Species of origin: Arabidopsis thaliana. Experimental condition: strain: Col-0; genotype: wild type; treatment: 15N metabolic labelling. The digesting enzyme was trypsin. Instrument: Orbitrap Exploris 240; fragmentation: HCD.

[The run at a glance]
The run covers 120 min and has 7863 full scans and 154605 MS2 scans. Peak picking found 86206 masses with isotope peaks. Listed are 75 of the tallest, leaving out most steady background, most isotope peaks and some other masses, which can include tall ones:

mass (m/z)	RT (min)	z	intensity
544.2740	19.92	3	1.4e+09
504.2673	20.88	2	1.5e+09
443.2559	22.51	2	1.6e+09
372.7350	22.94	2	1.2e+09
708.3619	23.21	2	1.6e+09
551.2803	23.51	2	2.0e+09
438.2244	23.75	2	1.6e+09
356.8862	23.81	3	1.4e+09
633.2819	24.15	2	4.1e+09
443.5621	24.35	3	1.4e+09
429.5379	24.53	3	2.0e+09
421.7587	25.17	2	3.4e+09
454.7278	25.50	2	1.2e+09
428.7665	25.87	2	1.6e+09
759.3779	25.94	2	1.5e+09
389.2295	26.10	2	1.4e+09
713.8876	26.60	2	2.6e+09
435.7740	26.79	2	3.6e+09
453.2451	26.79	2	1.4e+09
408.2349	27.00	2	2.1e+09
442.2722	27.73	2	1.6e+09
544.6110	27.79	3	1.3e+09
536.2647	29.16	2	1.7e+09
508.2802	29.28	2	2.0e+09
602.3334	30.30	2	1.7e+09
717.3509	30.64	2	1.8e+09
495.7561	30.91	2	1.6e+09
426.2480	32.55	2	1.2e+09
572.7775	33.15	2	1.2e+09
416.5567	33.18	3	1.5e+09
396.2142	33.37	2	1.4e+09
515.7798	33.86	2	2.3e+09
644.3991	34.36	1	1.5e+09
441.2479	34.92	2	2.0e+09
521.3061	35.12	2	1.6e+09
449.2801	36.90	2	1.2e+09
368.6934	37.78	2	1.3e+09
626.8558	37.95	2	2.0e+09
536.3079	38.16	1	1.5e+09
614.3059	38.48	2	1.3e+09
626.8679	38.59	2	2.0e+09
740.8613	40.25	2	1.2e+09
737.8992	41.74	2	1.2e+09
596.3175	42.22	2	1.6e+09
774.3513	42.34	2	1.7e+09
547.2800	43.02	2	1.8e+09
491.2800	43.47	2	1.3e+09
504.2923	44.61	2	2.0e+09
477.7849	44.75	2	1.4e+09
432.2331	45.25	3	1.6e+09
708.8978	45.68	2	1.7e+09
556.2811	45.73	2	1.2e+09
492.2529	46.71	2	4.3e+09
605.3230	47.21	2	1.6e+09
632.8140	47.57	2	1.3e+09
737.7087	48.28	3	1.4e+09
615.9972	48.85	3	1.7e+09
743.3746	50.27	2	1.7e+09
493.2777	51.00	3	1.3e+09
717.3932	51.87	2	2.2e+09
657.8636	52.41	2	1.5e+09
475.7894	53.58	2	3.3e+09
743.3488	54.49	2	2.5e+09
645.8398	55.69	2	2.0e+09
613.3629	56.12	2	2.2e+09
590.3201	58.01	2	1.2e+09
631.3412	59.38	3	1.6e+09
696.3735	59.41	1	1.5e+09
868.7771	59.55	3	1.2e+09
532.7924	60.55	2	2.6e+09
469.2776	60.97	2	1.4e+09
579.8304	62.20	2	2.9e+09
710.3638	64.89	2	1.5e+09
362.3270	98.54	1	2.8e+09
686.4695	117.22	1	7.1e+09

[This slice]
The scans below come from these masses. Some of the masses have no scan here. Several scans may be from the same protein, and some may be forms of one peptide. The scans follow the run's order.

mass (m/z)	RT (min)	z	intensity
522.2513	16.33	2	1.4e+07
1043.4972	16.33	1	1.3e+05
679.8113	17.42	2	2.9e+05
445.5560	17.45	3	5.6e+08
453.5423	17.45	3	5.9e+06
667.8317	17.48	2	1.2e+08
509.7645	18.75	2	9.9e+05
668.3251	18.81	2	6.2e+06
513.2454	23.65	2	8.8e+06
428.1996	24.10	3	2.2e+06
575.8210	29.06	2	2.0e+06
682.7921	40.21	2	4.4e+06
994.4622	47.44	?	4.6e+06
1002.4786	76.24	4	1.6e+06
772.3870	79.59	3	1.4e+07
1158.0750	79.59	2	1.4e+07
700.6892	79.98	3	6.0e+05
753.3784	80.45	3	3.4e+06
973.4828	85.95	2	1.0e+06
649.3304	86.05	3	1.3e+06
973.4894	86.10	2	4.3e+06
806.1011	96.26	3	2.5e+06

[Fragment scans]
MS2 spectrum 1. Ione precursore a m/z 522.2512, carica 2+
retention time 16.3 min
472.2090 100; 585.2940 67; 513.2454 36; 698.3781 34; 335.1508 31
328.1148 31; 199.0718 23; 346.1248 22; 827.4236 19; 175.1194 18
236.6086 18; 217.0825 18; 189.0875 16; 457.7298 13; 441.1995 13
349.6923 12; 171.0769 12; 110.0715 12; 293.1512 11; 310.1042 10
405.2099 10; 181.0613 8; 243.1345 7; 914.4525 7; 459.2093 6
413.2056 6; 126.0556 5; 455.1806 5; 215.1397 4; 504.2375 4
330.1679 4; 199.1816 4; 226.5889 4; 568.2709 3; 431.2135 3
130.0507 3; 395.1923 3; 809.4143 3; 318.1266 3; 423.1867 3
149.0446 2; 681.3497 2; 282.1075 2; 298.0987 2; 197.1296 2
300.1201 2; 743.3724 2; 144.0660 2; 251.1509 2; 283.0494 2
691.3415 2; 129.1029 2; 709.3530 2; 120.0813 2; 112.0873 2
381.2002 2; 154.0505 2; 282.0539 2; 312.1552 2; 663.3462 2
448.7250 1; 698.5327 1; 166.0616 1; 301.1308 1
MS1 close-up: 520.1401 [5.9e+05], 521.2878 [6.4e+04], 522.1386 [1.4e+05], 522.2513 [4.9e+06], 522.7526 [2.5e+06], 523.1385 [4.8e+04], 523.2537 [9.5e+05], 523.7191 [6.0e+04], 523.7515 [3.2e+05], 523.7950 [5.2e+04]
Peptide call: ESELIHC[+57.0215]R
Assignment confidence: 0.99
From: Chlorophyll a-b binding protein 6, chloroplastic (LHCA1, Q01667)
Labelled peaks:
110.0715,Imm-H
112.0873,Imm-R-NH3
175.1194,y1
189.0875,a2
199.0718,b2-H2O
215.1397,internal EL-CO
217.0825,b2
243.1345,internal EL
251.1509,internal IH
293.1512,y4 2+
298.0987,internal HC[+57.0215]
312.1552,internal SEL-H2O
318.1266,a3
328.1148,b3-H2O
330.1679,internal SEL
335.1508,y2
346.1248,b3
349.6923,y5 2+
405.2099,y6-H2O 2+
431.2135,a4
441.1995,b4-H2O
448.7250,y7-H2O 2+
455.1806,y3-NH3
457.7298,y7 2+
459.2093,b4
472.2090,y3
513.2454,parent-H2O 2+
568.2709,y4-NH3
585.2940,y4
681.3497,y5-NH3
691.3415,b6-H2O
698.3781,y5
709.3530,b6
809.4143,y6-H2O
827.4236,y6
914.4525,y7

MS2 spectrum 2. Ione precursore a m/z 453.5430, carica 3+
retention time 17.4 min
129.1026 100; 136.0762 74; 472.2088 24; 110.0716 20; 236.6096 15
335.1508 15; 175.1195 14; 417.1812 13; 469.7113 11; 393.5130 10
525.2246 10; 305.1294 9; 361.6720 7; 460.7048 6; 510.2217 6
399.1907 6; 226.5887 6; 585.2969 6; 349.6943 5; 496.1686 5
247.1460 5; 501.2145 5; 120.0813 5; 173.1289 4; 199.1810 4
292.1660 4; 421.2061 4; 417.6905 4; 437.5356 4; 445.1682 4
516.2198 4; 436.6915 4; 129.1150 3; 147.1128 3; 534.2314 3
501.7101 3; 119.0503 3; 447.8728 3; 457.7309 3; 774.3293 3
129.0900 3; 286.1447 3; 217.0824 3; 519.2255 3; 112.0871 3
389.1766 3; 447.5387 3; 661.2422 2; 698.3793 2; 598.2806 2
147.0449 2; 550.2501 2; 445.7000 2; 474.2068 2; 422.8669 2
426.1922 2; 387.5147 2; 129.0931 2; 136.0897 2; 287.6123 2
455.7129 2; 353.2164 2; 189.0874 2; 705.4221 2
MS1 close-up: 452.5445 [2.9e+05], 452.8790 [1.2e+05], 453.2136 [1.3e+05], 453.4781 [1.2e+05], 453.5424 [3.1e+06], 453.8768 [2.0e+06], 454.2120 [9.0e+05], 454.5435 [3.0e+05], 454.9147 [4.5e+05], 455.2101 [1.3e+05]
Compared with scan 1, this peptide measures about 315.12 Da heavier. Recurring here: scan 1's y1, y2, y3, y4, y5 and y5 2+. Moved by the same mass: scan 1's b3 to 661.2422 (b5 here), b4 to 774.3293 (b6 here).
Peptide call: YKESELIHC[+57.0215]R plus an aluminium ion in place of three protons (+23.958 Da), site not determined
Assignment confidence: 0.90
From: Chlorophyll a-b binding protein 6, chloroplastic (LHCA1, Q01667)
Labelled peaks:
110.0716,Imm-H
112.0871,Imm-R-NH3
129.1150,Imm-R
136.0762,Imm-Y
175.1195,y1
189.0874,internal ES-CO
217.0824,internal ES
236.6096,y3 2+
292.1660,b2
335.1508,y2
349.6943,y5 2+
399.1907,y9 3+
421.2061,b3
426.1922,y6 2+
447.5387,parent-H2O 3+
447.8728,parent-NH3 3+
460.7048,y7-H2O 2+
469.7113,y7 2+
472.2088,y3
525.2246,y8-H2O 2+
534.2314,y8 2+
585.2969,y4
598.2806,y9 2+
661.2422,b5
698.3793,y5
774.3293,b6

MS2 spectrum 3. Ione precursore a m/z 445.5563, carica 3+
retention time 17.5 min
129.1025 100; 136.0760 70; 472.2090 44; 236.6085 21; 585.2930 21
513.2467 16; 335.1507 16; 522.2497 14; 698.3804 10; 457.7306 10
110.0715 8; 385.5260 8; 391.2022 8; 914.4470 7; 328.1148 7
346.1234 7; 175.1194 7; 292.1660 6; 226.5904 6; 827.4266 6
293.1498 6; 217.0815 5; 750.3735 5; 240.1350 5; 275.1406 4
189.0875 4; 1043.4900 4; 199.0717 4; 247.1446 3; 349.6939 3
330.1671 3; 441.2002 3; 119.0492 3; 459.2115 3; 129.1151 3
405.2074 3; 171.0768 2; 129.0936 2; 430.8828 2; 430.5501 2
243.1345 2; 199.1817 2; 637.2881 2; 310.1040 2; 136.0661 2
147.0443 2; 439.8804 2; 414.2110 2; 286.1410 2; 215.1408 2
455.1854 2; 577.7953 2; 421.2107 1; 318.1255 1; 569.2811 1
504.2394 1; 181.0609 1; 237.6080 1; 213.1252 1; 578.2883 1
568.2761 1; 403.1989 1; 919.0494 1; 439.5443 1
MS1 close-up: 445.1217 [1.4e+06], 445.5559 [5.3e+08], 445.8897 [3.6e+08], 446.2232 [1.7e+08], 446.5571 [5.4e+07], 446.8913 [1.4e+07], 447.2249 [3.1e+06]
Relative to scan 2, this peptide measures about 23.96 Da lighter. The peaks in common include that scan's b3, y1, y2, y3, y3 2+, y4, y5 and y5 2+. Moved by the same mass, divided by the ion's charge: that scan's b5 to 637.2881, b6 to 750.3735, y6 2+ to 414.2110, y7 2+ to 457.7306, y8 2+ to 522.2497.
Peptide call: YKESELIHC[+57.0215]R
Assignment confidence: 0.99
From: Chlorophyll a-b binding protein 6, chloroplastic (LHCA1, Q01667)
Labelled peaks:
110.0715,Imm-H
129.1151,Imm-R
136.0760,Imm-Y
175.1194,y1
189.0875,internal ES-CO
199.0717,internal ES-H2O
215.1408,internal EL-CO
217.0815,internal ES
236.6085,y3 2+
243.1345,internal EL
275.1406,b2-NH3
292.1660,b2
293.1498,y4 2+
318.1255,y2-NH3
328.1148,internal ESE-H2O
330.1671,internal SEL
335.1507,y2
346.1234,internal ESE
349.6939,y5 2+
391.2022,y9 3+
403.1989,b3-H2O
405.2074,y6-H2O 2+
414.2110,y6 2+
421.2107,b3
439.5443,parent-H2O 3+
439.8804,parent-NH3 3+
455.1854,y3-NH3
457.7306,y7 2+
459.2115,internal ESEL
472.2090,y3
513.2467,y8-H2O 2+
522.2497,y8 2+
568.2761,y4-NH3
577.7953,y9-NH3 2+
585.2930,y4
637.2881,b5
698.3804,y5
750.3735,b6
827.4266,y6
914.4470,y7
1043.4900,y8

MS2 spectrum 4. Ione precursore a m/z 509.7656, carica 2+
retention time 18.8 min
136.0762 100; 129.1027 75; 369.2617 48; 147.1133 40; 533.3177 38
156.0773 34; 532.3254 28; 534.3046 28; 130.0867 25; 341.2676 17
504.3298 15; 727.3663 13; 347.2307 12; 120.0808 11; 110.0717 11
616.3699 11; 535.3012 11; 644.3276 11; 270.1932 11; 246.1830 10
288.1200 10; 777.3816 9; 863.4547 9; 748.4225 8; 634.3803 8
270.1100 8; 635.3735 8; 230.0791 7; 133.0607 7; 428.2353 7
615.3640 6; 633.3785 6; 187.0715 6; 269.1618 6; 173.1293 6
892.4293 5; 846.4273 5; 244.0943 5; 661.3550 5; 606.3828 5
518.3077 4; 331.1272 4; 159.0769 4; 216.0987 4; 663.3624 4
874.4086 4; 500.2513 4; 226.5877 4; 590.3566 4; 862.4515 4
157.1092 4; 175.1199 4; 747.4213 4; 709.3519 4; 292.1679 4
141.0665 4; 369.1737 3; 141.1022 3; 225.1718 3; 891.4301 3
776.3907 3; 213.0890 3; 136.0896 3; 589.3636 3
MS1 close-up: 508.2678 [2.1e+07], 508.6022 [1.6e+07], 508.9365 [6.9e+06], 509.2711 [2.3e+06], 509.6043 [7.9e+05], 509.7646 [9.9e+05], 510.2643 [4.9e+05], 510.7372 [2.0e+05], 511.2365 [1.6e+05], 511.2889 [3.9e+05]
Peptide call: YKESELIH
Assignment confidence: 0.25
Alternatives: something unlisted (0.75)
From: Chlorophyll a-b binding protein 6, chloroplastic (LHCA1, Q01667), if the peptide is right
Labelled peaks:
110.0717,Imm-H
136.0762,Imm-Y
156.0773,y1
269.1618,y2
292.1679,b2
428.2353,y7 2+
709.3519,y6-H2O
727.3663,y6
846.4273,b7-NH3
863.4547,b7

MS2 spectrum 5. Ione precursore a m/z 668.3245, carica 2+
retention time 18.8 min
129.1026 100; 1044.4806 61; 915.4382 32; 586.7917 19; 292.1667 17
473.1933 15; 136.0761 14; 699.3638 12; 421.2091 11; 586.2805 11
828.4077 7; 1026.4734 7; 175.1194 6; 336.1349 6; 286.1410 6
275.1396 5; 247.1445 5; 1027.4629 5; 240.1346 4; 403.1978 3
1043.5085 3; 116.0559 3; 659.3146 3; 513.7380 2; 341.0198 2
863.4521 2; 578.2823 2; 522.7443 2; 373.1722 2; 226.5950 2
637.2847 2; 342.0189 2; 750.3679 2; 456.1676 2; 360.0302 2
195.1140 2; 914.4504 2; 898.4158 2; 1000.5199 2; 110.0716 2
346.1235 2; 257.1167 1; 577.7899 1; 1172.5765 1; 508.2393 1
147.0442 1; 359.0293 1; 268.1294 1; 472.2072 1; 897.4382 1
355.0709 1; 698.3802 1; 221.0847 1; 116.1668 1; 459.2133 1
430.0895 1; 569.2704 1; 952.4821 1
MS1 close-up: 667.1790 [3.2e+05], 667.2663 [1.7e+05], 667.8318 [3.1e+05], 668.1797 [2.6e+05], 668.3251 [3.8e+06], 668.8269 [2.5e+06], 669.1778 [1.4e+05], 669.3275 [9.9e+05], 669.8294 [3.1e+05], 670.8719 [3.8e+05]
Against scan 3, the neutral mass is about 0.99 Da heavier. Shared peaks include scan 3's b2, b3, b5 and b6. Moved by the same mass: that scan's y2 to 336.1349, y3 to 473.1933, y4 to 586.2805, y5 to 699.3638, y6 to 828.4077.
Peptide call: YKESELIHC[+57.0215]R[+0.9840]
Assignment confidence: 0.75
Alternatives: something unlisted (0.25)
From: Chlorophyll a-b binding protein 6, chloroplastic (LHCA1, Q01667), if the peptide is right
Labelled peaks:
110.0716,Imm-H
136.0761,Imm-Y
275.1396,b2-NH3
292.1667,b2
336.1349,y2
346.1235,internal ESE
403.1978,b3-H2O
421.2091,b3
456.1676,y3-NH3
459.2133,internal ESEL
473.1933,y3
508.2393,b4
513.7380,y8-H2O 2+
522.7443,y8 2+
577.7899,y9-H2O 2+
578.2823,y9-NH3 2+
586.2805,y4
586.7917,y9 2+
637.2847,b5
659.3146,parent-H2O 2+
699.3638,y5
750.3679,b6
828.4077,y6
863.4521,b7
898.4158,y7-NH3
915.4382,y7
1000.5199,b8
1026.4734,y8-H2O
1027.4629,y8-NH3
1044.4806,y8
1172.5765,y9

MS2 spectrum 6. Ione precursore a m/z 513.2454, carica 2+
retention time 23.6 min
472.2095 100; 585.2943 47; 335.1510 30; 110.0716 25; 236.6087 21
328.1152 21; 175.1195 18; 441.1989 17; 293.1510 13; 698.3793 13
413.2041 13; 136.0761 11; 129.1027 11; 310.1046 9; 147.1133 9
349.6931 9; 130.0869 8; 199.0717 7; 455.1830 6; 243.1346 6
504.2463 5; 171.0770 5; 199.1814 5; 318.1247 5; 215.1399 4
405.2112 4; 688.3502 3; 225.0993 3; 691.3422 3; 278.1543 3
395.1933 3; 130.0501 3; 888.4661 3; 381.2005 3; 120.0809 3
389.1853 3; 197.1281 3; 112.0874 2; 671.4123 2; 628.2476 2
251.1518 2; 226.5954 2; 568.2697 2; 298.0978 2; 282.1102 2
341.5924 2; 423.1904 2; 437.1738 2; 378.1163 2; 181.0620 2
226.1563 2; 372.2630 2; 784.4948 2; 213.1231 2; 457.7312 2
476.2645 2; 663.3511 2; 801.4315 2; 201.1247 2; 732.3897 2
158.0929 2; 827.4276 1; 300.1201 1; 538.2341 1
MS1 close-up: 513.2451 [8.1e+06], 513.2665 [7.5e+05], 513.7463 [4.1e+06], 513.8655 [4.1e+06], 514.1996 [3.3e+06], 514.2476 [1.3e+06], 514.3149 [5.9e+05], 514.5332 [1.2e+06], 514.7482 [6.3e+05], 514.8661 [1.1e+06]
Against scan 1, the neutral mass is about 18.01 Da lighter. Shared peaks include scan 1's y2, y3, y4, y4 2+, y5, y5 2+, y6 and y7 2+. Shifted by that mass: scan 1's b2 to 199.0717, b3 to 328.1152, b4 to 441.1989, b6 to 691.3422.
Peptide call: E[-18.0106]SELIHC[+57.0215]R
Assignment confidence: 0.75
Alternatives: ES[-18.0106]ELIHC[+57.0215]R (0.10)
From: Chlorophyll a-b binding protein 6, chloroplastic (LHCA1, Q01667)
Labelled peaks for the first candidate:
110.0716,Imm-H
112.0874,Imm-R-NH3
158.0929,y1-NH3
171.0770,a2
175.1195,y1
181.0620,b2-H2O
199.0717,b2
215.1399,internal EL-CO
243.1346,internal EL
251.1518,internal IH
293.1510,y4 2+
298.0978,internal HC[+57.0215]
300.1201,a3
310.1046,b3-H2O
318.1247,y2-NH3
328.1152,b3
335.1510,y2
349.6931,y5 2+
405.2112,y6-H2O 2+
413.2041,a4
423.1904,b4-H2O
441.1989,b4
455.1830,y3-NH3
457.7312,y7 2+
472.2095,y3
504.2463,parent-H2O 2+
568.2697,y4-NH3
585.2943,y4
663.3511,a6
691.3422,b6
698.3793,y5
827.4276,y6

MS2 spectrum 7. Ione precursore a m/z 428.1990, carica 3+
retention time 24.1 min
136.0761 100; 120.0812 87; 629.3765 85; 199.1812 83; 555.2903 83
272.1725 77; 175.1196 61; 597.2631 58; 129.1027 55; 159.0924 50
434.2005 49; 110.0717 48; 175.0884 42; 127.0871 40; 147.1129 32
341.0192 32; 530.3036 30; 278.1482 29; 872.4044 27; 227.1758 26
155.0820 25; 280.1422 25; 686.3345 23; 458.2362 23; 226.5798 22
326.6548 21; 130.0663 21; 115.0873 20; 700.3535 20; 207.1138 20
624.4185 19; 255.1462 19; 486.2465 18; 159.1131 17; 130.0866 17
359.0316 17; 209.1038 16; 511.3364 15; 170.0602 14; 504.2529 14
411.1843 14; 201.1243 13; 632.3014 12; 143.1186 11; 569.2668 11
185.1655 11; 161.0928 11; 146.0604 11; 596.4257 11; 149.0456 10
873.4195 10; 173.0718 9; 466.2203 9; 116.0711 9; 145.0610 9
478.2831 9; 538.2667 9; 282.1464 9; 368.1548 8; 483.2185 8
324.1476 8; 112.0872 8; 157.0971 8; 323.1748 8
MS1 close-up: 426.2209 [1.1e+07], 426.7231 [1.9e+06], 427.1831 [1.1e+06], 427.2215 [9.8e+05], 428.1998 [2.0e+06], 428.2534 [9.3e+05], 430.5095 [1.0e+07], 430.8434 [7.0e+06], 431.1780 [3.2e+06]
Peptide call: MAAHWMPGEPR
Assignment confidence: 0.99
From: Chlorophyll a-b binding protein 6, chloroplastic (LHCA1, Q01667)
Labelled peaks:
110.0717,Imm-H
112.0872,Imm-R-NH3
159.0924,Imm-W
175.0884,a2
175.1196,y1
255.1462,y2-NH3
272.1725,y2
278.1482,y5 2+
280.1422,internal AAH
411.1843,b4
458.2362,y4
466.2203,internal AAHW
538.2667,y5-NH3
555.2903,y5
569.2668,a5
597.2631,b5
686.3345,y6
872.4044,y7

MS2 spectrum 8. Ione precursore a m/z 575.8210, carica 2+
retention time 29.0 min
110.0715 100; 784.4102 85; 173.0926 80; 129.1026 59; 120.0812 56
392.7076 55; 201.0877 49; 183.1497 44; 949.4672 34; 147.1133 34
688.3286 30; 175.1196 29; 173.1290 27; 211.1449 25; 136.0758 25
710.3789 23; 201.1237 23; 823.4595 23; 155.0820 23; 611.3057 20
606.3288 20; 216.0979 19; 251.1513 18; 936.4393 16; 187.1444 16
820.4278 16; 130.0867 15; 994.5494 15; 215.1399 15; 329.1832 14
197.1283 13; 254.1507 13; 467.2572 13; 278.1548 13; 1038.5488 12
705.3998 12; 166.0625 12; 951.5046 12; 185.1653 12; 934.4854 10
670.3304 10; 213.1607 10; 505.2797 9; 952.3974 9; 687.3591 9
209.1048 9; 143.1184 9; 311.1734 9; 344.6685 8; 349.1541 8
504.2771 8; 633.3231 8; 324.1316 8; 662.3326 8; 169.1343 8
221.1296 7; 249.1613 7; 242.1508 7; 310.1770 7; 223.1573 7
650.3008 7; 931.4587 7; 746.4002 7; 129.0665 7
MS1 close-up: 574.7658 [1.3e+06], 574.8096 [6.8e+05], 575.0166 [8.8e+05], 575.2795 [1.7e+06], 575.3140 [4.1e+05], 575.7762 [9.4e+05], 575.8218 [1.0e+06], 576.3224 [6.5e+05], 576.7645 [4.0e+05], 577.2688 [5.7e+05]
Peptide call: GVPLPNAGNVGR
Assignment confidence: 0.99
From: Chlorophyll a-b binding protein 6, chloroplastic (LHCA1, Q01667)
Labelled peaks:
129.1026,a2
175.1196,y1
254.1507,b3
392.7076,y8 2+
670.3304,y7-NH3
687.3591,y7
784.4102,y8
820.4278,b9
994.5494,y10

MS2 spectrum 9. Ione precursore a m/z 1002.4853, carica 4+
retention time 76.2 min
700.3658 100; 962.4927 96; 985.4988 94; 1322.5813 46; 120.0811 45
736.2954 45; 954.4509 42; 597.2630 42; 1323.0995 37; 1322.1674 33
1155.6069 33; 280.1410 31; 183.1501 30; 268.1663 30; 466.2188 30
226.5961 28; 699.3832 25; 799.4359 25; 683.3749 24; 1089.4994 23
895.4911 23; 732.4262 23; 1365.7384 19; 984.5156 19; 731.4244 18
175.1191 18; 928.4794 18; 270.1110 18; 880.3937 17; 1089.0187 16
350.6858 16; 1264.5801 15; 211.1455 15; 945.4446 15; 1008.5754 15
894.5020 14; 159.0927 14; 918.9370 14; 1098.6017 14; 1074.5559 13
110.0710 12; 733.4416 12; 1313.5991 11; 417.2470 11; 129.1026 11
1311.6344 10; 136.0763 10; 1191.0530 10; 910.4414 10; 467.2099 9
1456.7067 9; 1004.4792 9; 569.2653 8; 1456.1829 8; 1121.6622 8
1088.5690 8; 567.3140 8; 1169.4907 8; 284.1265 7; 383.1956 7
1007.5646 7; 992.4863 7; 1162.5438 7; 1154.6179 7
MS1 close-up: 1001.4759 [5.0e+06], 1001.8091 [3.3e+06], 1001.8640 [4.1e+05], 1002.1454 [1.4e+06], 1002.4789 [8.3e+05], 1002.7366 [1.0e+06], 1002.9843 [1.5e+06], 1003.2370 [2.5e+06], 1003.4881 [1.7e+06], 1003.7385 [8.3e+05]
Peptide call: AAHWMPGEPRPAYLDGSAPGDFGFDPLGLGEVPANLER
Assignment confidence: 0.90
From: Chlorophyll a-b binding protein 6, chloroplastic (LHCA1, Q01667)
Labelled peaks:
110.0710,Imm-H
120.0811,Imm-F
136.0763,Imm-Y
159.0927,Imm-W
175.1191,y1
268.1663,internal PLG
270.1110,internal PGD
280.1410,b3
284.1265,internal PGE
383.1956,internal DPLG
417.2470,y3
466.2188,b4
567.3140,internal PLGLGE
569.2653,a5
597.2630,b5
699.3832,y6
880.3937,b8
918.9370,b17 2+
945.4446,b18-H2O 2+
954.4509,b18 2+
984.5156,y9
1089.0187,b21 2+
1154.6179,y11
1162.5438,b22 2+
1191.0530,b23 2+
1264.5801,b24 2+
1313.5991,b25-NH3 2+

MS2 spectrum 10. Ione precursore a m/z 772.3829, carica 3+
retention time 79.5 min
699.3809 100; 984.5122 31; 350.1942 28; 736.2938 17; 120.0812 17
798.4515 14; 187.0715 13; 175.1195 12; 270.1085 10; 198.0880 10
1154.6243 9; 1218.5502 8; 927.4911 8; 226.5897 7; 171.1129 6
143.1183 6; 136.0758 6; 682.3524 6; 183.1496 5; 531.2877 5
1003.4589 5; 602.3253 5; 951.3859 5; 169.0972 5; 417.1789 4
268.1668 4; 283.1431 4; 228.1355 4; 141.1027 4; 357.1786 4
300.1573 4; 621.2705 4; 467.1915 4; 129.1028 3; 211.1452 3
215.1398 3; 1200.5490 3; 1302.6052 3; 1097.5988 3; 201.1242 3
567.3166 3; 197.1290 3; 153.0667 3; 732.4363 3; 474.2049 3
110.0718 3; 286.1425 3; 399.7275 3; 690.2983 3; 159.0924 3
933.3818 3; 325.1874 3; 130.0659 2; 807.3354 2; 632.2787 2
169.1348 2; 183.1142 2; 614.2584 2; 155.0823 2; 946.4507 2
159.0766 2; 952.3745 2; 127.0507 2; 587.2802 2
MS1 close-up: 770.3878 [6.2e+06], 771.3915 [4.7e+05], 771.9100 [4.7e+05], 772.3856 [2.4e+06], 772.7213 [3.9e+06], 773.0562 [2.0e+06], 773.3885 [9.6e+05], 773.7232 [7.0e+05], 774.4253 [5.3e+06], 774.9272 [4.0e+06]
Relative to scan 9, this peptide measures about 1691.79 Da lighter. Shared peaks include that scan's y1, y6, y9 and y11.
Peptide call: GSAPGDFGFDPLGLGEVPANLER
Assignment confidence: 0.99
From: Chlorophyll a-b binding protein 6, chloroplastic (LHCA1, Q01667)
Labelled peaks:
120.0812,Imm-F
127.0507,b2-H2O
141.1027,internal AP-CO
143.1183,internal LG-CO
155.0823,internal PG
159.0766,internal SA
169.0972,internal AP
169.1348,internal VP-CO
171.1129,internal LG
175.1195,y1
183.1496,internal PL-CO
187.0715,internal GE
197.1290,internal VP
198.0880,b3-H2O
211.1452,internal PL
228.1355,internal NL
268.1668,internal PLG
270.1085,internal PGD
283.1431,internal PAN
286.1425,internal GEV
300.1573,internal LGE
350.1942,y6 2+
357.1786,internal NLE
399.7275,y7 2+
417.1789,internal PGDF
467.1915,b6-H2O
531.2877,y4
567.3166,internal PLGLGE
602.3253,y5
614.2584,b7-H2O
621.2705,internal PGDFGF
682.3524,y6-NH3
699.3809,y6
798.4515,y7
927.4911,y8
933.3818,b10-H2O
951.3859,b10
984.5122,y9
1097.5988,y10
1154.6243,y11
1200.5490,b13-H2O
1218.5502,b13

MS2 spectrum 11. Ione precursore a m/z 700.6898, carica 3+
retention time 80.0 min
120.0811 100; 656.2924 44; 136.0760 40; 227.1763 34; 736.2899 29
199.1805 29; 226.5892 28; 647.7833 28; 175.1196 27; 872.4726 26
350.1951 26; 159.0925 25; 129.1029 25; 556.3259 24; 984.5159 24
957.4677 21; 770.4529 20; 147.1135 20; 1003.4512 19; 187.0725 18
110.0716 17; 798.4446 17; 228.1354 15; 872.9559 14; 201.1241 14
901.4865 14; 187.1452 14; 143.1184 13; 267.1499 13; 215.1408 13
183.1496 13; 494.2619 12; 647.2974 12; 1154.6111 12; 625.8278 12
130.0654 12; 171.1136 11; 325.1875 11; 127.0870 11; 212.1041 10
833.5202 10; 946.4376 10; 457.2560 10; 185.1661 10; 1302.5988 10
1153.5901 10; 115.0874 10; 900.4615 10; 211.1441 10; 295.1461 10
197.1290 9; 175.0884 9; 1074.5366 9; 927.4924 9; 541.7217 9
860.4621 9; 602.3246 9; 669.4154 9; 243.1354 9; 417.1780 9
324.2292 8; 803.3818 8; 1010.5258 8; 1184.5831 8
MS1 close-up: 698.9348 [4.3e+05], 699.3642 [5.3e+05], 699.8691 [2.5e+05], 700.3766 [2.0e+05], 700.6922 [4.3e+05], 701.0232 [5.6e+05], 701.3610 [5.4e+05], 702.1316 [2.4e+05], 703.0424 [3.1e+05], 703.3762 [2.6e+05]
Against scan 10, this peptide measures about 215.08 Da lighter. Recurring here: scan 10's y1, y5, y6 2+, y7, y8, y9 and y11. Moved by the same mass: that scan's b10 to 736.2899 (b7 here), b13 to 1003.4512 (b10 here).
Peptide call: PGDFGFDPLGLGEVPANLER
Assignment confidence: 0.99
From: Chlorophyll a-b binding protein 6, chloroplastic (LHCA1, Q01667)
Labelled peaks:
120.0811,Imm-F
127.0870,a2
175.1196,y1
228.1354,internal GLG
350.1951,y6 2+
417.1780,b4
602.3246,y5
736.2899,b7
798.4446,y7
927.4924,y8
946.4376,b9
984.5159,y9
1003.4512,b10
1154.6111,y11
1302.5988,b13

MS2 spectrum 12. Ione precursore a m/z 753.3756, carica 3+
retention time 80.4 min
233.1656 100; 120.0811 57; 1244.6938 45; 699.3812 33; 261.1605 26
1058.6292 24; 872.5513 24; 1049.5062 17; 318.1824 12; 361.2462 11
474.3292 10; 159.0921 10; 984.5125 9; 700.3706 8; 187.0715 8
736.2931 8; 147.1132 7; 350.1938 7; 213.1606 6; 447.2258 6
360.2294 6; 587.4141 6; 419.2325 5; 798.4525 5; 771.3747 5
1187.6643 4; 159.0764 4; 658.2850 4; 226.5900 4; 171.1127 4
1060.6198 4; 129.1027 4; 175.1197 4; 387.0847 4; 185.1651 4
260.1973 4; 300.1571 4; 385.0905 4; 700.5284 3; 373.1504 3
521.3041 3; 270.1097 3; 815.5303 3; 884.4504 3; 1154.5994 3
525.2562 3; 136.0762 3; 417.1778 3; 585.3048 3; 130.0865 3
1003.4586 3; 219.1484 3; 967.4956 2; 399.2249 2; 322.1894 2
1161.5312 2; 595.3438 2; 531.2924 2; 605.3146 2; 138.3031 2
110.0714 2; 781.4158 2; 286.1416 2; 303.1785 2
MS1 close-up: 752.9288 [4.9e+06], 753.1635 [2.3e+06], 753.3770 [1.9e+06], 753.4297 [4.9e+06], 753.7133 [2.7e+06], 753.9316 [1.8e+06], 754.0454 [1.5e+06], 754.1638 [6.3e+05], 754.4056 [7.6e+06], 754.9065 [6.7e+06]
Compared with scan 10, this peptide measures about 57.02 Da lighter. Shared peaks include scan 10's y1, y4, y6, y6 2+, y7, y9 and y11. Shifted by that mass: scan 10's b13 to 1161.5312 (b12 here).
Peptide call: SAPGDFGFDPLGLGEVPANLER
Assignment confidence: 0.90
From: Chlorophyll a-b binding protein 6, chloroplastic (LHCA1, Q01667)
Labelled peaks:
120.0811,Imm-F
159.0764,b2
175.1197,y1
270.1097,internal PGD
286.1416,internal GEV
300.1571,internal LGE
350.1938,y6 2+
399.2249,internal LGEV
417.1778,internal PGDF
531.2924,y4
585.3048,y5-NH3
699.3812,y6
781.4158,y7-NH3
798.4525,y7
967.4956,y9-NH3
984.5125,y9
1154.5994,y11
1161.5312,b12

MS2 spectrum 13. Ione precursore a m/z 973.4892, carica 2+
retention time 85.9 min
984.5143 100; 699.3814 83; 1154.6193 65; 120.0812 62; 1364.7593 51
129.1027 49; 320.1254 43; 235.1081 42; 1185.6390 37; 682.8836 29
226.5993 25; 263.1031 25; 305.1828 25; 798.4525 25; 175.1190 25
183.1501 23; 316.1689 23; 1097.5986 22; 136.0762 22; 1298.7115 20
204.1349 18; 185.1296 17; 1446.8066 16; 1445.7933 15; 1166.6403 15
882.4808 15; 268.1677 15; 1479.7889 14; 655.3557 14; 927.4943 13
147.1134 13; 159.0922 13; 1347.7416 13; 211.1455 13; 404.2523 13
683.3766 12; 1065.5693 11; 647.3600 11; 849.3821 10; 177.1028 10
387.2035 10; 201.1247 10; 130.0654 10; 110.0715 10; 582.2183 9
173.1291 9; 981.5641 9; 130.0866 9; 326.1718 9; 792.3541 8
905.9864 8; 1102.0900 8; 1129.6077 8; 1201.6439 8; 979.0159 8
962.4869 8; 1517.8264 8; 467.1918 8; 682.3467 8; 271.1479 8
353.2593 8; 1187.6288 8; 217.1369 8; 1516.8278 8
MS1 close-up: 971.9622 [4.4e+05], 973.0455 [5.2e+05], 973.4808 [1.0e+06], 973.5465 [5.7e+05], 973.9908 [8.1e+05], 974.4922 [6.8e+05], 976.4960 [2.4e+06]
Relative to scan 11, this peptide measures about 154.08 Da lighter. Shared peaks include scan 11's y1, y7, y8, y9 and y11. Moved by the same mass: scan 11's b7 to 582.2183 (b5 here), b9 to 792.3541 (b7 here), b10 to 849.3821 (b8 here).
Peptide call: DFGFDPLGLGEVPANLER
Assignment confidence: 0.99
From: Chlorophyll a-b binding protein 6, chloroplastic (LHCA1, Q01667)
Labelled peaks:
120.0812,Imm-F
175.1190,y1
183.1501,internal PL-CO
211.1455,internal PL
235.1081,a2
263.1031,b2
268.1677,internal PLG
320.1254,b3
326.1718,internal DPL
467.1918,b4
582.2183,b5
682.8836,y13 2+
699.3814,y6
792.3541,b7
798.4525,y7
849.3821,b8
927.4943,y8
984.5143,y9
1097.5986,y10
1154.6193,y11
1347.7416,y13-NH3
1364.7593,y13
1479.7889,y14

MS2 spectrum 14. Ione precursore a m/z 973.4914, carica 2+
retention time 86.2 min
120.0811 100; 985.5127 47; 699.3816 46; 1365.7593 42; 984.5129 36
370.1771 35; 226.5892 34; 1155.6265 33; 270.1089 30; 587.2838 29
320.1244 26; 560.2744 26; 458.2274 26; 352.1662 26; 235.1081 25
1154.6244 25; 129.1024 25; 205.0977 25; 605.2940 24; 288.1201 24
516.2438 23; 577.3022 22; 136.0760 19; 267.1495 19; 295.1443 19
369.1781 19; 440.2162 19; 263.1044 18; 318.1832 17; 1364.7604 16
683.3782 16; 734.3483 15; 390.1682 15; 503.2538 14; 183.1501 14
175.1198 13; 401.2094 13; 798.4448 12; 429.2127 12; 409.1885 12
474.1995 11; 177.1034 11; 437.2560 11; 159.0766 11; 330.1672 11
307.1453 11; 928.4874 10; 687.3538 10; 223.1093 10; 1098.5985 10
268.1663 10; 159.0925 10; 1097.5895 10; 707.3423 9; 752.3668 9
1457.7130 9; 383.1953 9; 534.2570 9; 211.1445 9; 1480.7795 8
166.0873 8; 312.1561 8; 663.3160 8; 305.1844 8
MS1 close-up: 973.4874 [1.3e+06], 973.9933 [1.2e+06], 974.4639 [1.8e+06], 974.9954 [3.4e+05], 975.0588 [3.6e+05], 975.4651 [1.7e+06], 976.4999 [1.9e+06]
Same precursor as scan 13 and at about the same time. The peaks in common include that scan's b3, y1, y6, y7, y9, y10, y11 and y13.
Peptide call: DFGFDPLGLGEVPANLER
Assignment confidence: 0.99
From: Chlorophyll a-b binding protein 6, chloroplastic (LHCA1, Q01667)
Labelled peaks:
120.0811,Imm-F
175.1198,y1
235.1081,a2
263.1044,b2
268.1663,internal PLG
320.1244,b3
352.1662,internal FGF
383.1953,internal DPLG
699.3816,y6
798.4448,y7
984.5129,y9
1097.5895,y10
1098.5985,y10 iso1
1154.6244,y11
1155.6265,y11 iso1
1364.7604,y13

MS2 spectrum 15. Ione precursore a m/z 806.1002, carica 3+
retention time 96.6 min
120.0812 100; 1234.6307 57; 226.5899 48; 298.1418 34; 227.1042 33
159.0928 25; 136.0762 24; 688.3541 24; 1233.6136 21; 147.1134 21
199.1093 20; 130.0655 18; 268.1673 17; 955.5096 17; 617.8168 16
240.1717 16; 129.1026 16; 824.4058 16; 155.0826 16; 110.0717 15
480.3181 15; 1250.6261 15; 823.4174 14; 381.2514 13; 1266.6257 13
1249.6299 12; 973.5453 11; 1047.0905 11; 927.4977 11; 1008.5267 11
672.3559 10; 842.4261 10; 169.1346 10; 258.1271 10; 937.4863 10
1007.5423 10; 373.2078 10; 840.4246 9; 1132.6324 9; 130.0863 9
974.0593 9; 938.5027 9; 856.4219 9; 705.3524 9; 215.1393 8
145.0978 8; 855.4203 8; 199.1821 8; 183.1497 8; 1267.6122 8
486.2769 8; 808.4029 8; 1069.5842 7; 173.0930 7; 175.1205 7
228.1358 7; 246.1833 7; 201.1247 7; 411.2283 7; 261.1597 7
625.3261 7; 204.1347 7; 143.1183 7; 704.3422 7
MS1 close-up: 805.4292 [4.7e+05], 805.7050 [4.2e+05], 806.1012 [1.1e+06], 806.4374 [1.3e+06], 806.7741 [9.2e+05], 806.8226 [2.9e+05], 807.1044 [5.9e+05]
Peptide call: WAM[+31.9898]LAVPGILVPEALGYGNWVK
Assignment confidence: 0.25
Alternatives: W[+31.9898]AMLAVPGILVPEALGYGNWVK (0.05); something unlisted (0.70)
From: Chlorophyll a-b binding protein 6, chloroplastic (LHCA1, Q01667), if the peptide is right
Labelled peaks for the first candidate:
129.1026,y1-H2O
130.0863,y1-NH3
136.0762,Imm-Y
147.1134,y1
159.0928,Imm-W
246.1833,y2
258.1271,b2
704.3422,b6
823.4174,y7
840.4246,b8-H2O
1007.5423,y9
1233.6136,y11

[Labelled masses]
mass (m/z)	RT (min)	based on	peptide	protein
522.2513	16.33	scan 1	ESELIHC[+57.0215]R	LHCA1
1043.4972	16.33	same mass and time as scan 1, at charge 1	ESELIHC[+57.0215]R	LHCA1
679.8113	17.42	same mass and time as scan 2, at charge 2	YKESELIHC[+57.0215]R plus an aluminium ion in place of three protons (+23.958 Da), site not determined	LHCA1
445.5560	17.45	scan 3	YKESELIHC[+57.0215]R	LHCA1
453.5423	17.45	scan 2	YKESELIHC[+57.0215]R and an aluminium ion in place of three protons (+23.958 Da), position not fixed by the fragments	LHCA1
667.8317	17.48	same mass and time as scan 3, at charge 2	YKESELIHC[+57.0215]R	LHCA1
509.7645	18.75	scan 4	YKESELIH (only a guess)	LHCA1, if the peptide is right
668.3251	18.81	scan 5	YKESELIHC[+57.0215]R[+0.9840] (uncertain)	LHCA1, if the peptide is right
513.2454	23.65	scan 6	E[-18.0106]SELIHC[+57.0215]R (site uncertain)	LHCA1
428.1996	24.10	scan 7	MAAHWMPGEPR	LHCA1
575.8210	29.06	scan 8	GVPLPNAGNVGR	LHCA1
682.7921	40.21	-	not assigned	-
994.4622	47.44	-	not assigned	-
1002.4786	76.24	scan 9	AAHWMPGEPRPAYLDGSAPGDFGFDPLGLGEVPANLER	LHCA1
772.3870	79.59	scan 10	GSAPGDFGFDPLGLGEVPANLER	LHCA1
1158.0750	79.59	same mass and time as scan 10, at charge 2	GSAPGDFGFDPLGLGEVPANLER	LHCA1
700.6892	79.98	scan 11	PGDFGFDPLGLGEVPANLER	LHCA1
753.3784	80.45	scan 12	SAPGDFGFDPLGLGEVPANLER	LHCA1
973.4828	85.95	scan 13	DFGFDPLGLGEVPANLER	LHCA1
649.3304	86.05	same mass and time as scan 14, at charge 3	DFGFDPLGLGEVPANLER	LHCA1
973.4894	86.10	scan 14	DFGFDPLGLGEVPANLER	LHCA1
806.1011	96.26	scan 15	WAM[+31.9898]LAVPGILVPEALGYGNWVK (only a guess)	LHCA1, if the peptide is right

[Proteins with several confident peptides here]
- Scans 1, 2, 3, 6, 7, 8, 9, 10, 11, 12, 13 and 14: 9 peptides of Chlorophyll a-b binding protein 6, chloroplastic (LHCA1, Q01667). These scans cover residues 30-41 and 44-92 of its 241 residues. Scans 4, 5 and 15 may belong here too.